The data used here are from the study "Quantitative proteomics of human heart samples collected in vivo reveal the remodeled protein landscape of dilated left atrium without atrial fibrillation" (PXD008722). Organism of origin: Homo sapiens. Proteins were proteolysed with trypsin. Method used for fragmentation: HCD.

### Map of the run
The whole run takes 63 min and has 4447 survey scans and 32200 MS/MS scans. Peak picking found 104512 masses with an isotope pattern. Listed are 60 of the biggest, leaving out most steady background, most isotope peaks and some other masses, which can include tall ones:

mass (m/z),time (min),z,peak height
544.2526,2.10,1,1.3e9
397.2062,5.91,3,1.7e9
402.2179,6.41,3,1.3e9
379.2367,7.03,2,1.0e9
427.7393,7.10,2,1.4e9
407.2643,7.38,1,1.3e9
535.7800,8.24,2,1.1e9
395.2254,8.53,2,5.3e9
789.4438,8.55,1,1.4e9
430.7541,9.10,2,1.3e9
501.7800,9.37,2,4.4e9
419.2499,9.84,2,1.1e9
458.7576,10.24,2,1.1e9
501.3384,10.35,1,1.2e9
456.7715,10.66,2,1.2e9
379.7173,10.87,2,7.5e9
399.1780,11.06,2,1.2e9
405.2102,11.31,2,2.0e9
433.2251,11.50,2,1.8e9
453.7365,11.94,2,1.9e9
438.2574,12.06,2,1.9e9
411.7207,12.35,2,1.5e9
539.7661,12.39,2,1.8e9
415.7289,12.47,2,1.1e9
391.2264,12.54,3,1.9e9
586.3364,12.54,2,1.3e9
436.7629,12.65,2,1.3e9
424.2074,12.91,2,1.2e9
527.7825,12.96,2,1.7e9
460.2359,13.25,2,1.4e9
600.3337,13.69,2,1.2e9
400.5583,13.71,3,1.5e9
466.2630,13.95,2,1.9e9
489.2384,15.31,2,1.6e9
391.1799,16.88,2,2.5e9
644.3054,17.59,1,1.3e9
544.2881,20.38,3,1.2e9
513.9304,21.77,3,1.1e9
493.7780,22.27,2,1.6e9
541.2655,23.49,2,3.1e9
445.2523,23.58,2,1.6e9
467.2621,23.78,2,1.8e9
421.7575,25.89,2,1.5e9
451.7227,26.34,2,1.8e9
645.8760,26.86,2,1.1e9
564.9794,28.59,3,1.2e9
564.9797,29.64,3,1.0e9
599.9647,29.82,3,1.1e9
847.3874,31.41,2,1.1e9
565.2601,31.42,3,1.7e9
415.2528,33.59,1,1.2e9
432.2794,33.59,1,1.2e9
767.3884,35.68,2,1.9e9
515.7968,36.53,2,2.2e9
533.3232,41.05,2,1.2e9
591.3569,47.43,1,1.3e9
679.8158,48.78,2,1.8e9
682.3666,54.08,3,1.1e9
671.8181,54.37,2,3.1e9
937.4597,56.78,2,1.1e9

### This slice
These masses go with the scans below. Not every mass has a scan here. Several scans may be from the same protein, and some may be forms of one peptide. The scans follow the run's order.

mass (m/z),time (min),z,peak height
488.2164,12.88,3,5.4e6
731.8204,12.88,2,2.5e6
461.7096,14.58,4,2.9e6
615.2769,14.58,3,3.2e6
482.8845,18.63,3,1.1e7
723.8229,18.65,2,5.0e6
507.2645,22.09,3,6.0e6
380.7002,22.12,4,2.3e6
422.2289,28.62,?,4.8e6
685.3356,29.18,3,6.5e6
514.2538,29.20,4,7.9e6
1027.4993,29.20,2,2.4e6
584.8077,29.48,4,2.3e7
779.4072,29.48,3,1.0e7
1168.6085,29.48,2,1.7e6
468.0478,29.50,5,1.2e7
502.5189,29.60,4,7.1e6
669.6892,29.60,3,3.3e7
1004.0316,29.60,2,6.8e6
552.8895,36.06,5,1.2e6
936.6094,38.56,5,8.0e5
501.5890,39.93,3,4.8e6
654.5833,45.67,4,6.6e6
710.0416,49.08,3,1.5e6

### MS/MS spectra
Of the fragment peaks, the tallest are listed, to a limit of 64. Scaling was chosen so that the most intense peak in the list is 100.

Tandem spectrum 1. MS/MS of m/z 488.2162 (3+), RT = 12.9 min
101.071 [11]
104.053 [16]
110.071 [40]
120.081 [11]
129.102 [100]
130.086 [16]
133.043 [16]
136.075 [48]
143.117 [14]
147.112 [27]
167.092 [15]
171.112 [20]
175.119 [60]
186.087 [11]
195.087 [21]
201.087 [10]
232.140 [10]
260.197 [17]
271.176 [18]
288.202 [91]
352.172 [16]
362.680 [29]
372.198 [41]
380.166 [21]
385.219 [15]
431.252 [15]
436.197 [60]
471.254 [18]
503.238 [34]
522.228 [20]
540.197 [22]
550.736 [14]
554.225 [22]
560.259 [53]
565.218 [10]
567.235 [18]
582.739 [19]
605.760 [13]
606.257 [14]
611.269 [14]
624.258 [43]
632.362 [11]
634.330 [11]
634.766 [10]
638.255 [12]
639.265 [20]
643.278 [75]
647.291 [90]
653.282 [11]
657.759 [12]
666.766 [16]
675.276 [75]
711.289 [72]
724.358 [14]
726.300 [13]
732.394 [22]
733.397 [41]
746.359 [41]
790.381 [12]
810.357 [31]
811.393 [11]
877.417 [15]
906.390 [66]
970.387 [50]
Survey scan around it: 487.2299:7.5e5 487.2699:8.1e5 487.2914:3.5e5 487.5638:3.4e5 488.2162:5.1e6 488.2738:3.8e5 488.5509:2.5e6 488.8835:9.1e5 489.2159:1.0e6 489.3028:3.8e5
Assignments:
- y1, 175.119
- y2, 232.140
- y4, 436.197
- y5, 567.235
- y6, 624.258
- y7, 711.289
- y8, 810.357
- y9, 970.387
- y10 2+, 554.225
- y11 2+, 582.739
- y13 2+, 675.276
- b2, 171.112
- b6, 653.282
- y4-CH4SO, 372.198
- y5-CH4SO, 503.238
- y6-CH4SO, 560.259
- y7-CH4SO, 647.291
- y8-CH4SO, 746.359
- y9-CH4SO, 906.390
- y10-CH4SO 2+, 522.228
- y11-CH4SO 2+, 550.736
- y12-NH3 2+, 638.255
- y13-CH4SO 2+, 643.278
- y13-NH3 2+, 666.766
- a2, 143.117
- a3, 271.176
- internal GQGH, 380.166
- imm Q, 101.071
- imm M, 104.053
- imm H, 110.071
- imm C(cam), 133.043
Putative peptide: IGQGHC(cam)VSGMGM(ox)GR (prob. 0.95)

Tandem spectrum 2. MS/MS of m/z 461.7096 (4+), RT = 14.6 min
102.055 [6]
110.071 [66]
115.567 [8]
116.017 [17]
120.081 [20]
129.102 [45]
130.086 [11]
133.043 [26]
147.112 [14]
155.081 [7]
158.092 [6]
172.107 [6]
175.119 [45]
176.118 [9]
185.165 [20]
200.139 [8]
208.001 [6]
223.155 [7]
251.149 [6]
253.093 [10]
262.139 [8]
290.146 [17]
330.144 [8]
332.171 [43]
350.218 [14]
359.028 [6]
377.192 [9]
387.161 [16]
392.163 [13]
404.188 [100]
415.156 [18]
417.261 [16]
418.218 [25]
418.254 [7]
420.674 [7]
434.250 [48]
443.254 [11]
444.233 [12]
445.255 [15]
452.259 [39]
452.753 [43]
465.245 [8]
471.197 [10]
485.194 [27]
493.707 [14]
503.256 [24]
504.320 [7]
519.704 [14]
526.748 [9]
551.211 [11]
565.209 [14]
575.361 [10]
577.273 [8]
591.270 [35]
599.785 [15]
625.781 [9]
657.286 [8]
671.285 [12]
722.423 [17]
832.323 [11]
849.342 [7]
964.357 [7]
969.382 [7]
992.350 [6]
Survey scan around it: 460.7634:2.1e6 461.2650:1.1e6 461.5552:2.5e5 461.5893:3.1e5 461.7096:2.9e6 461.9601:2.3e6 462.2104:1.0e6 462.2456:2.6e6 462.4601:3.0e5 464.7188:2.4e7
Assignments:
- y1, 175.119
- y2, 290.146
- y3, 404.188
- y4, 503.256
- y7, 849.342
- b3, 350.218
- b4, 465.245
- b9 2+, 526.748
- b10 2+, 591.270
- b11 2+, 671.285
- y1-NH3, 158.092
- y3-NH3, 387.161
- y7-NH3, 832.323
- a2, 185.165
- imm E, 102.055
- imm H, 110.071
- imm C(cam), 133.043
Putative peptide: VIHDVC(cam)RN(deam)GEC(cam)VNDR (prob. 0.95)

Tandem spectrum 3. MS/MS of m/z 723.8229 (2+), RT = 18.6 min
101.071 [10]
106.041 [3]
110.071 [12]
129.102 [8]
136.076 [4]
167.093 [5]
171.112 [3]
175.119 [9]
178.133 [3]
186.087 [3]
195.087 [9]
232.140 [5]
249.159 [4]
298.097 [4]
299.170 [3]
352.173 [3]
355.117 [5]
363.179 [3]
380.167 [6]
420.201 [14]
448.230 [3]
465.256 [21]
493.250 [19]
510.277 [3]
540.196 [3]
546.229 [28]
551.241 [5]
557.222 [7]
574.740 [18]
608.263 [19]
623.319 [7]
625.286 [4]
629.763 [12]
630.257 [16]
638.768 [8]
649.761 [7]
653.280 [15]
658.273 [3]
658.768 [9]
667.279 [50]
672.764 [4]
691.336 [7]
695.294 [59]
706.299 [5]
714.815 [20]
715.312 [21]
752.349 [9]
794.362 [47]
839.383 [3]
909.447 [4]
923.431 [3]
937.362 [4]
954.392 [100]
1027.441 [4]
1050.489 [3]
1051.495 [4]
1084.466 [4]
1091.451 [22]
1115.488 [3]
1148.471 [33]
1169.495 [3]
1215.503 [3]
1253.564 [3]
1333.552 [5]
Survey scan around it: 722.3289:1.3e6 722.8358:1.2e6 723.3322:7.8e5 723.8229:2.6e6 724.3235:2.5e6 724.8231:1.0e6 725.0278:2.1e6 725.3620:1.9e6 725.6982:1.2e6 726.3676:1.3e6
Relative to scan 1, the neutral mass is about 16.00 Da lighter. Recurring here: scan 1's b2, b6, y1 and y2. Moved by the same mass: that scan's y4 to 420.201, y5 to 551.241, y6 to 608.263, y7 to 695.294, y8 to 794.362.
Assignments:
- y1, 175.119
- y2, 232.140
- y3, 363.179
- y4, 420.201
- y5, 551.241
- y6, 608.263
- y7, 695.294
- y8, 794.362
- y9, 954.392
- y10, 1091.451
- y10 2+, 546.229
- y11, 1148.471
- y11 2+, 574.740
- y12 2+, 638.768
- y13, 1333.552
- y13 2+, 667.279
- b2, 171.112
- b3, 299.170
- b5, 493.250
- b6, 653.280
- b7, 752.349
- b8, 839.383
- b10, 1027.441
- b11, 1084.466
- b12, 1215.503
- y9-NH3, 937.362
- y12-H2O 2+, 629.763
- y12-NH3 2+, 630.257
- y13-H2O 2+, 658.273
- y13-NH3 2+, 658.768
- a5, 465.256
- a6, 625.286
- precursor-H2O 2+, 714.815
- precursor-NH3 2+, 715.312
- internal GH-CO, 167.093
- internal GQ, 186.087
- internal GH, 195.087
- internal HC(cam), 298.097
- internal GHC(cam), 355.117
- internal GQGH, 380.167
- imm Q, 101.071
- imm H, 110.071
Putative peptide: IGQGHC(cam)VSGMGMGR (prob. 0.99)

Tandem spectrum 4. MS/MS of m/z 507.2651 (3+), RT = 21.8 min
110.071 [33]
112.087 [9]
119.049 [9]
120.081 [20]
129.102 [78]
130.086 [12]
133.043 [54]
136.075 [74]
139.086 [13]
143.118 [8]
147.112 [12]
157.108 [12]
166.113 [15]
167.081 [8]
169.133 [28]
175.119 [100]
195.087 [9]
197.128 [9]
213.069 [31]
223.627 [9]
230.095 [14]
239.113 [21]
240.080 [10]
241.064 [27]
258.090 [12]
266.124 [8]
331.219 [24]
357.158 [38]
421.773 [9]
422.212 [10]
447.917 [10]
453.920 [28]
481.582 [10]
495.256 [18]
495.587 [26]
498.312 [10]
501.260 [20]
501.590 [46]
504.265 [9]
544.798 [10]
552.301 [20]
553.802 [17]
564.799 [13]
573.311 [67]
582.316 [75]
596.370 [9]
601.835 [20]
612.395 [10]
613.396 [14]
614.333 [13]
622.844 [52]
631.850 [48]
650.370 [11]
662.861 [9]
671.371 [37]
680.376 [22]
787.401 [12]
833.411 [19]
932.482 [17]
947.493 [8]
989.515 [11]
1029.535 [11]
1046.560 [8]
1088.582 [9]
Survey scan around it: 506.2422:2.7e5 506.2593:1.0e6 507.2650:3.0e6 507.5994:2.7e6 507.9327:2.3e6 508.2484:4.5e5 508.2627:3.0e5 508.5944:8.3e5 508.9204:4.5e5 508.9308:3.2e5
Assignments:
- y1, 175.119
- y2, 331.219
- y2 2+, 166.113
- y3 2+, 223.627
- y8 2+, 553.802
- y9 2+, 582.316
- y10 2+, 631.850
- y11 2+, 680.376
- y11 3+, 453.920
- b2, 258.090
- b3, 357.158
- y1-H2O, 157.108
- y8-H2O 2+, 544.798
- y9-H2O 2+, 573.311
- y10-H2O 2+, 622.844
- y11-H2O 2+, 671.371
- b2-H2O, 240.080
- a1, 133.043
- a2, 230.095
- precursor-H2O 3+, 501.260
- precursor-NH3 3+, 501.590
- internal PV-CO, 169.133
- internal PV, 197.128
- imm R-NH3, 112.087
- imm Y, 136.075
Putative peptide: C(cam)PVGYVLREDRR (prob. 0.99)

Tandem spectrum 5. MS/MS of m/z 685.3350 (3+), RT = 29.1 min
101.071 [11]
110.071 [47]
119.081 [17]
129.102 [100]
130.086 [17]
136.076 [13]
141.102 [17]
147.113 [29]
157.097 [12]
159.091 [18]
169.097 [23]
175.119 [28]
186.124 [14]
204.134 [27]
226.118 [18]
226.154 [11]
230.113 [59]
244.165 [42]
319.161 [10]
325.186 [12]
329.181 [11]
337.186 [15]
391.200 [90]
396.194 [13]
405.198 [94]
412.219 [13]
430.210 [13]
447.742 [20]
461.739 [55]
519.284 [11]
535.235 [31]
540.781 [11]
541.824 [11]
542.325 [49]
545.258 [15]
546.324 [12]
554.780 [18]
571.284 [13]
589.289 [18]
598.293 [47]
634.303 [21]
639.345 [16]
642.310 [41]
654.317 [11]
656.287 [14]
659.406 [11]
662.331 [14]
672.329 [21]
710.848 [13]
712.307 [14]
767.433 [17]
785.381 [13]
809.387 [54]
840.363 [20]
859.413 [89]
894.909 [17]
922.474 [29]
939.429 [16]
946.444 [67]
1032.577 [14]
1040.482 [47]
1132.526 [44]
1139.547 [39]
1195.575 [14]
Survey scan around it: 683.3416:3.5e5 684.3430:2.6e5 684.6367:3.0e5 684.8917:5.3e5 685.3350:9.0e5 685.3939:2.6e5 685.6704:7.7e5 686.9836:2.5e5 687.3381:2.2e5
Assignments:
- y1, 147.113
- y2, 204.134
- y3, 319.161
- y5, 535.235
- y6, 634.303
- y8, 859.413
- y8 2+, 430.210
- y9, 946.444
- y10, 1132.526
- b5, 571.284
- b6, 672.329
- b7, 809.387
- b7 2+, 405.198
- b8, 922.474
- b8 2+, 461.739
- b9 2+, 554.780
- b10, 1195.575
- b10 2+, 598.293
- b12 2+, 710.848
- y1-H2O, 129.102
- y1-NH3, 130.086
- y2-H2O, 186.124
- b6-H2O, 654.317
- b7-H2O 2+, 396.194
- b10-H2O 2+, 589.289
- internal PQ, 226.118
- internal PQV, 325.186
- internal SPQV, 412.219
- internal PQVSED, 656.287
- imm Q, 101.071
- imm H, 110.071
- imm W, 159.091
Putative peptide: IDRGETHLWSPQVSEDGK (prob. 0.99)

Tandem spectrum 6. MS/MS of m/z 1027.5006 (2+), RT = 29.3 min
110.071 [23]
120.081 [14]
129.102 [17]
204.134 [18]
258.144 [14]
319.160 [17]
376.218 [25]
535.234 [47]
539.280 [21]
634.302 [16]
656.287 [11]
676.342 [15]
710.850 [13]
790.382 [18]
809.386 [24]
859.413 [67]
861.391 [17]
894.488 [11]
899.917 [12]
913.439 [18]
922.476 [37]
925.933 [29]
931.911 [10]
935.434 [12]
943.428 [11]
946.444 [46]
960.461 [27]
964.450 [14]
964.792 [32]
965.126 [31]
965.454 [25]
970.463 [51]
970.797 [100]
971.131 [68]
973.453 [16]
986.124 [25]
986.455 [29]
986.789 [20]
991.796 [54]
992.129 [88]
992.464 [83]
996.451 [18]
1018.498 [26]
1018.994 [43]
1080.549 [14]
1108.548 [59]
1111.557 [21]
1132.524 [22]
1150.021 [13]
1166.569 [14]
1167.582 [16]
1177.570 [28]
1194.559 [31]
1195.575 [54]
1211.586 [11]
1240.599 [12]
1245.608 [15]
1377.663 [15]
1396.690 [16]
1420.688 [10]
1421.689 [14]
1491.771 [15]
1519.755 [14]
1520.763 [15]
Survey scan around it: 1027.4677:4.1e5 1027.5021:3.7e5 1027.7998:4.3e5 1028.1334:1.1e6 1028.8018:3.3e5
Same neutral mass as scan 5, in a different charge state and at about the same time. Recurring here: that scan's b12 2+, y2, y3, y5, y6, y8, y9 and y10.
Assignments:
- y2, 204.134
- y3, 319.160
- y5, 535.234
- y6, 634.302
- y8, 859.413
- y9, 946.444
- y10, 1132.524
- y11, 1245.608
- y16 2+, 913.439
- b7, 809.386
- b8, 922.476
- b9, 1108.548
- b10, 1195.575
- b12, 1420.688
- b12 2+, 710.850
- b13, 1519.755
- b16 2+, 925.933
- y1-H2O, 129.102
- b10-H2O, 1177.570
- a9, 1080.549
- a10, 1167.582
- a13, 1491.771
- precursor-H2O 2+, 1018.498
- internal PQVSED, 656.287
- imm H, 110.071
- precursor-H2O 2+ 13C, 1018.994
- b12 13C, 1421.689
- b13 13C, 1520.763
Putative peptide: IDRGETHLWSPQVSEDGK (prob. 0.99)

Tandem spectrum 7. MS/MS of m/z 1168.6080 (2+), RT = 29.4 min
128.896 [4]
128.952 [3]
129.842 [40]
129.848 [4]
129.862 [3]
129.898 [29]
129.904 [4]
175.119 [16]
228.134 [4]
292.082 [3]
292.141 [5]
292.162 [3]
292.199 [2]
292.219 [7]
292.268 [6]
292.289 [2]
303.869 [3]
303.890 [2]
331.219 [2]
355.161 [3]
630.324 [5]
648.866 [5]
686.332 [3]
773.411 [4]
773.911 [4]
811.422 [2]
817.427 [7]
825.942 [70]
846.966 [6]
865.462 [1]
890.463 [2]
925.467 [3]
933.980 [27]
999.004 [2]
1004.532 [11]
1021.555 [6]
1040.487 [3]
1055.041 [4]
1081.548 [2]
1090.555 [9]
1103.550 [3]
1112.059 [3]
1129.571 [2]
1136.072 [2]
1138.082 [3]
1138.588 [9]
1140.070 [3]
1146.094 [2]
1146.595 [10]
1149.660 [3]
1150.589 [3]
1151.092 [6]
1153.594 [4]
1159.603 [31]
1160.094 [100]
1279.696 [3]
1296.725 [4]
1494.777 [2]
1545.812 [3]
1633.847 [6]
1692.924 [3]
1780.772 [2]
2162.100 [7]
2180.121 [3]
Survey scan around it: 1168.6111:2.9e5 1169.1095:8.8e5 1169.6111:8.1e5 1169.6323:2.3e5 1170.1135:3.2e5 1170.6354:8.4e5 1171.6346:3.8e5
Assignments:
- y1, 175.119
- y2, 331.219
- y7, 811.422
- y9, 1021.555
- y10, 1149.660
- y11, 1296.725
- y11 2+, 648.866
- y14 2+, 825.942
- y15 2+, 890.463
- y16 2+, 933.980
- y18 2+, 1055.041
- y19 2+, 1112.059
- b2, 228.134
- b6, 686.332
- b9, 1040.487
- b19, 2162.100
- b19 2+, 1081.548
- y9-NH3, 1004.532
- y11-NH3, 1279.696
- y14-NH3, 1633.847
- y14-NH3 2+, 817.427
- y16-NH3 2+, 925.467
- y19-NH3 2+, 1103.550
- precursor-H2O 2+, 1159.603
- precursor-NH3 2+, 1160.094
- internal EPQ, 355.161
- internal PQEFK, 630.324
Putative peptide: INLESEPQEFKPIGTAHNRR (prob. 0.99)

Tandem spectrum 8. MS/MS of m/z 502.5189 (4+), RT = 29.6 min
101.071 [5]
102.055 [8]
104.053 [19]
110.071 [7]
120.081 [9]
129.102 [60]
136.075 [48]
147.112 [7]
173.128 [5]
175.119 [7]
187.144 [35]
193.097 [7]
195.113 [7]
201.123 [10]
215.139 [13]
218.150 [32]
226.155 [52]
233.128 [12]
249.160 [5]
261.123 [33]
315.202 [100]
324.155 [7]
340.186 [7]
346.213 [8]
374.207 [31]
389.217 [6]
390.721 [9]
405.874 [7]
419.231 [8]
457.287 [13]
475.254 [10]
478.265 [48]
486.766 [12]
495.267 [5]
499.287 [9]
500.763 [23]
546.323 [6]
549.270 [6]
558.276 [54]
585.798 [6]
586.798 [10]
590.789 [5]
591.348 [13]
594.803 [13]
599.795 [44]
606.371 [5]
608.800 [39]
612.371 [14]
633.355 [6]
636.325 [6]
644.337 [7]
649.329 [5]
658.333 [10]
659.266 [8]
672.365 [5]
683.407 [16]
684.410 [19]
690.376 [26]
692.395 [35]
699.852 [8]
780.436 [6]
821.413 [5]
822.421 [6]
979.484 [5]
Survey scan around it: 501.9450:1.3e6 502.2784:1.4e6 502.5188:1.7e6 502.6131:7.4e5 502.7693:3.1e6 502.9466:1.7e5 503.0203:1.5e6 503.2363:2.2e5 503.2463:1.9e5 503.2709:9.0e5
Assignments:
- y2, 218.150
- y3, 315.202
- y4, 478.265
- y5, 591.348
- y6, 692.395
- b4, 457.287
- b7, 780.436
- b7 2+, 390.721
- b8 2+, 419.231
- b9 2+, 500.763
- b10 2+, 558.276
- b11 2+, 608.800
- b12 2+, 658.333
- y2-NH3, 201.123
- y9-H2O 2+, 495.267
- b10-H2O 2+, 549.270
- b11-H2O 2+, 599.795
- b12-H2O 2+, 649.329
- b13-H2O 2+, 699.852
- internal TL-CO, 187.144
- internal PP, 195.113
- internal TL, 215.139
- internal KP, 226.155
- internal YP-CO, 233.128
- internal YP, 261.123
- internal PPE, 324.155
- internal LYP, 374.207
- internal YPK, 389.217
- internal TLYP, 475.254
- internal PPEGYD, 659.266
- imm E, 102.055
- imm Y, 136.075
Putative peptide: ARTKPPEGYDTVTLYPKA (prob. 0.99)
Likely co-fragmented peptide: KAEIGIAMGSGTAVAK/3 at m/z 501.94, with y1 147.112, b5 499.287, y6 546.323, b6 612.371, y7 633.355, b7 683.407, y8 690.376, y9 821.413

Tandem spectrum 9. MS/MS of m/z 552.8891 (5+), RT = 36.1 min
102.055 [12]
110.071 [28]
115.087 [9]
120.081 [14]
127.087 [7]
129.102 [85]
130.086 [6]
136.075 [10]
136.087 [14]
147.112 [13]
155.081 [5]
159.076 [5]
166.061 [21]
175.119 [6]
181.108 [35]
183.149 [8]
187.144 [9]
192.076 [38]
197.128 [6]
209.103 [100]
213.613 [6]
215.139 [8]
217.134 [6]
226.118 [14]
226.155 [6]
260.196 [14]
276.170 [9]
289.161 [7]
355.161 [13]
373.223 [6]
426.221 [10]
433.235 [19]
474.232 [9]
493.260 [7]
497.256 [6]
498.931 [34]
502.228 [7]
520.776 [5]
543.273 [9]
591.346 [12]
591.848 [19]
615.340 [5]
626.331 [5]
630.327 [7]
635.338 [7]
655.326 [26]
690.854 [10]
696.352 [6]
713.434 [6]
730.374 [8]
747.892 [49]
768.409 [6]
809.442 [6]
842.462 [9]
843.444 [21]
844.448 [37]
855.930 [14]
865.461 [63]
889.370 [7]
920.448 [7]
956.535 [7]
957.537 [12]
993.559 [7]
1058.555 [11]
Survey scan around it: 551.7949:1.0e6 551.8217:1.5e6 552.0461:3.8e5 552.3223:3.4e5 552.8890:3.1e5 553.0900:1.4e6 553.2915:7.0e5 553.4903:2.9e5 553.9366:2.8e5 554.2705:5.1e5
Assignments:
- y1, 175.119
- y2, 289.161
- y3, 426.221
- y3 2+, 213.613
- y4, 497.256
- y6, 655.326
- y7, 768.409
- y8, 865.461
- y8 2+, 433.235
- y9, 993.559
- y11 2+, 635.338
- y13 2+, 747.892
- y13 3+, 498.931
- y15 2+, 855.930
- y16 2+, 920.448
- b2, 209.103
- y11-H2O 2+, 626.331
- y12-NH3 2+, 690.854
- a2, 181.108
- internal GT, 159.076
- internal PQ, 226.118
- internal KP, 226.155
- internal FK, 276.170
- internal EPQ, 355.161
- internal PFK, 373.223
- internal PQEF, 502.228
- internal PQEFK, 630.327
- internal PFKINL, 713.434
- imm E, 102.055
- imm H, 110.071
- imm F, 120.081
Putative peptide: AHPFKINLESEPQEFKPIGTAHNR (prob. 0.99)

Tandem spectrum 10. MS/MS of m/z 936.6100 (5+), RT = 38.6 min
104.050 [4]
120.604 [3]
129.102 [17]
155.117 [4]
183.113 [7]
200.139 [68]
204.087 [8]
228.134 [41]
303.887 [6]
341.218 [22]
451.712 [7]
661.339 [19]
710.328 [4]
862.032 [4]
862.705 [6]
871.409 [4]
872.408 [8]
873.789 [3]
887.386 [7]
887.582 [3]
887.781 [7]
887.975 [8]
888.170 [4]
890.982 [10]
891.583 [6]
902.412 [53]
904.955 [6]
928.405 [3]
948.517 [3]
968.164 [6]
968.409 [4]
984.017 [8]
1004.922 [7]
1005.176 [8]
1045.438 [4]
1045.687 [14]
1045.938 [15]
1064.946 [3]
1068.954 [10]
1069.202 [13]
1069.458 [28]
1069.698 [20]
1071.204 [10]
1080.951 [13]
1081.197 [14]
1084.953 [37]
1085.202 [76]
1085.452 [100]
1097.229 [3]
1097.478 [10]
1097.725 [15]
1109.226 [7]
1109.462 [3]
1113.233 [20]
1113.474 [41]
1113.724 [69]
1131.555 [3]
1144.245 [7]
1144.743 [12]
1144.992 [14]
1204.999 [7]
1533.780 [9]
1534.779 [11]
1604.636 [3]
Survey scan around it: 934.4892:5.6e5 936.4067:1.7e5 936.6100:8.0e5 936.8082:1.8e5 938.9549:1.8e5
Assignments:
- y8, 902.412
- y8 2+, 451.712
- y10, 1131.555
- y12 2+, 710.328
- y21 2+, 1204.999
- b2, 228.134
- b3, 341.218
- y15-H2O 2+, 887.386
- a2, 200.139
- imm M, 104.050
Putative peptide: NLIGTYM(ox)C(cam)IC(cam)GPGYQRRPDGEGC(cam)VDENEC(cam)QTKPGIC(cam)ENGR at M+2 (prob. 0.40) or NLIGTYMC(cam)IC(cam)GP(ox)GYQRRPDGEGC(cam)VDENEC(cam)QTKPGIC(cam)ENGR at M+2 (prob. 0.15) or anything else (prob. 0.45)

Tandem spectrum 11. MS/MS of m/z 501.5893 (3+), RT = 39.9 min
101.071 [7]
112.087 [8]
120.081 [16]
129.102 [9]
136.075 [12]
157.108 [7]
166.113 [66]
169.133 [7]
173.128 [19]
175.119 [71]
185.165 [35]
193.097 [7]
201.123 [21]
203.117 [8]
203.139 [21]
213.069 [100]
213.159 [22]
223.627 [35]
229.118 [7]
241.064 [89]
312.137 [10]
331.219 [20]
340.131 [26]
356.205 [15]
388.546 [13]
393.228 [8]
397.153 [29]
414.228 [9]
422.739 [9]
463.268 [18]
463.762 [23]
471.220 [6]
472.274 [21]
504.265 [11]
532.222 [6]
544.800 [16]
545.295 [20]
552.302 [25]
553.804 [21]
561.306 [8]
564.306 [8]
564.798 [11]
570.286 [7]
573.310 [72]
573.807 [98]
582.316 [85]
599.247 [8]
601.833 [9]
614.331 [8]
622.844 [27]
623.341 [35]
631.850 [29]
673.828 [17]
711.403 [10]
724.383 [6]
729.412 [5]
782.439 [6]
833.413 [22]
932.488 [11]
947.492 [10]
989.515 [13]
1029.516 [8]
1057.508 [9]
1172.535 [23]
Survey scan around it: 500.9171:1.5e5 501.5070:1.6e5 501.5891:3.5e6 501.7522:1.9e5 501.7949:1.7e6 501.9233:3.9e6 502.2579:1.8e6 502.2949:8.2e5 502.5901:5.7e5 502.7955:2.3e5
Relative to scan 4, this peptide measures about 17.03 Da lighter. Recurring here: that scan's y1, y2, y2 2+, y3 2+, y8 2+, y9 2+ and y10 2+. Moved by the same mass: that scan's b2 to 241.064, b3 to 340.131.
Assignments:
- y1, 175.119
- y2, 331.219
- y2 2+, 166.113
- y3 2+, 223.627
- y6 2+, 422.739
- y7 2+, 472.274
- y8 2+, 553.804
- y9 2+, 582.316
- y9 3+, 388.546
- y10 2+, 631.850
- b2, 241.064
- b3, 340.131
- b4, 397.153
- b9, 1057.508
- b10, 1172.535
- y1-H2O, 157.108
- y6-NH3 2+, 414.228
- y7-H2O 2+, 463.268
- y7-NH3 2+, 463.762
- y8-H2O 2+, 544.800
- y8-NH3 2+, 545.295
- y9-H2O 2+, 573.310
- y9-NH3 2+, 573.807
- y10-H2O 2+, 622.844
- y10-NH3 2+, 623.341
- a2, 213.069
- a3, 312.137
- a9, 1029.516
- internal VL-CO, 185.165
- internal VL, 213.159
- imm R-NH3, 112.087
- imm Y, 136.075
Putative peptide: C(pyrocam)PVGYVLREDRR (prob. 0.75) or anything else (prob. 0.25)

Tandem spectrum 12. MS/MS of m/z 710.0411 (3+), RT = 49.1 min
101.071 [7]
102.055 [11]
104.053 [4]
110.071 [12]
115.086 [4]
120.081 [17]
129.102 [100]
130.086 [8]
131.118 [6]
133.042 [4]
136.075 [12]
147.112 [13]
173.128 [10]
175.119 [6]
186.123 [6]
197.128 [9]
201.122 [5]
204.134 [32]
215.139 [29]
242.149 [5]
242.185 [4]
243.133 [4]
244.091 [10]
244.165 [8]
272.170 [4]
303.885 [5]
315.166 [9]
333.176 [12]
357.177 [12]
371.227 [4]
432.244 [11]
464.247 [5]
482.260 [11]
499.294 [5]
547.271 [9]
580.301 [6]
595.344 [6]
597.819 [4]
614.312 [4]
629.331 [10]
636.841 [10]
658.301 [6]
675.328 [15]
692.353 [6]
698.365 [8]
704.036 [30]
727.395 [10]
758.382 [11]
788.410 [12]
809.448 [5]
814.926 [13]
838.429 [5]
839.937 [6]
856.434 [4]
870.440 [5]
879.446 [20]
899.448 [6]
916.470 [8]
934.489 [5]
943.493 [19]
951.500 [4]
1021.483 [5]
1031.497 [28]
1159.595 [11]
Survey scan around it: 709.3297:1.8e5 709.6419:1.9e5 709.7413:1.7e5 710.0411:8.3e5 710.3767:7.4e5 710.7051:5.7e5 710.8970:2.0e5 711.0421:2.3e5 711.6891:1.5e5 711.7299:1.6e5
Assignments:
- y1, 147.112
- y2, 204.134
- y3, 333.176
- y4, 432.244
- y5, 547.271
- y6, 675.328
- y7, 788.410
- y8, 916.470
- y9, 1031.497
- y10, 1159.595
- y10 2+, 580.301
- y11 2+, 636.841
- y13 2+, 758.382
- y14 2+, 814.926
- y15 2+, 879.446
- y16 2+, 943.493
- y16 3+, 629.331
- b2, 243.133
- b3, 371.227
- b6, 727.395
- b7, 856.434
- y1-H2O, 129.102
- y1-NH3, 130.086
- y2-H2O, 186.123
- y3-H2O, 315.166
- y6-NH3, 658.301
- y8-NH3, 899.448
- y12-H2O 2+, 692.353
- y15-H2O 2+, 870.440
- y16-H2O 2+, 934.489
- b4-H2O, 482.260
- b5-H2O, 595.344
- b7-H2O, 838.429
- b10-H2O 2+, 597.819
- b14-H2O 2+, 839.937
- a1, 102.055
- a2, 215.139
- precursor-H2O 3+, 704.036
- internal QI, 242.149
- internal IK, 242.185
- internal NE, 244.091
- internal ELN, 357.177
- imm Q, 101.071
Putative peptide: EIKELNELKDQIQDVEGK (prob. 0.99)

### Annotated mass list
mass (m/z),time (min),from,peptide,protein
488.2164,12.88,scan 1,IGQGHC(cam)VSGMGM(ox)GR,FBN1
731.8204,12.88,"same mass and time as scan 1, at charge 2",IGQGHC(cam)VSGMGM(ox)GR,FBN1
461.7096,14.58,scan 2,VIHDVC(cam)RN(deam)GEC(cam)VNDR,FBN1
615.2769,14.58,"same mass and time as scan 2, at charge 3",VIHDVC(cam)RN(deam)GEC(cam)VNDR,FBN1
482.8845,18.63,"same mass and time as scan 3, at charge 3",IGQGHC(cam)VSGMGMGR,FBN1
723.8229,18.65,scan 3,IGQGHC(cam)VSGMGMGR,FBN1
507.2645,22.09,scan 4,C(cam)PVGYVLREDRR,FBN1
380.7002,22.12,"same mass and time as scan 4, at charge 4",C(cam)PVGYVLREDRR,FBN1
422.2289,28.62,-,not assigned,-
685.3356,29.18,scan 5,IDRGETHLWSPQVSEDGK,PDLIM3 (or a close relative)
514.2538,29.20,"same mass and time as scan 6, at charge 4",IDRGETHLWSPQVSEDGK,PDLIM3 (or a close relative)
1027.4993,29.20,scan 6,IDRGETHLWSPQVSEDGK,PDLIM3 (or a close relative)
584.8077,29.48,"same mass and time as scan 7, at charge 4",INLESEPQEFKPIGTAHNRR,PDLIM3 (or a close relative)
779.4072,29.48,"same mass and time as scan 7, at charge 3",INLESEPQEFKPIGTAHNRR,PDLIM3 (or a close relative)
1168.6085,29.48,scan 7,INLESEPQEFKPIGTAHNRR,PDLIM3 (or a close relative)
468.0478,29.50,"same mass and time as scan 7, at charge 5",INLESEPQEFKPIGTAHNRR,PDLIM3 (or a close relative)
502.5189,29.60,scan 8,ARTKPPEGYDTVTLYPKA,PDLIM3 (or a close relative)
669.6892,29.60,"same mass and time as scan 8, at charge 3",ARTKPPEGYDTVTLYPKA,PDLIM3 (or a close relative)
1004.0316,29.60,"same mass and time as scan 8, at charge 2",ARTKPPEGYDTVTLYPKA,PDLIM3 (or a close relative)
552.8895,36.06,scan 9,AHPFKINLESEPQEFKPIGTAHNR,PDLIM3 (or a close relative)
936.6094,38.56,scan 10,NLIGTYM(ox)C(cam)IC(cam)GPGYQRRPDGEGC(cam)VDENEC(cam)QTKPGIC(cam)ENGR at M+2 (only a guess),"FBN1, if the peptide is right"
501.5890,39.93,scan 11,C(pyrocam)PVGYVLREDRR (uncertain),"FBN1, if the peptide is right"
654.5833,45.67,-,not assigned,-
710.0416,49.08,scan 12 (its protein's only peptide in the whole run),EIKELNELKDQIQDVEGK,LRRFIP1 (rests on one peptide)

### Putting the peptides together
- Scans 1, 2, 3 and 4: 3 peptides of Fibrillin-1 (FBN1, P35555). These scans cover residues 2232-2243, 2408-2422 and 2681-2694 of its 2871 residues. Scans 10 and 11 may belong here too.
- Scans 5, 6, 7, 8 and 9: 4 peptides of Isoform 2 of PDZ and LIM domain protein 3 (PDLIM3, Q53GG5-2). These scans cover residues 80-122 and 299-316 of its 316 residues. Each could also come from a close relative.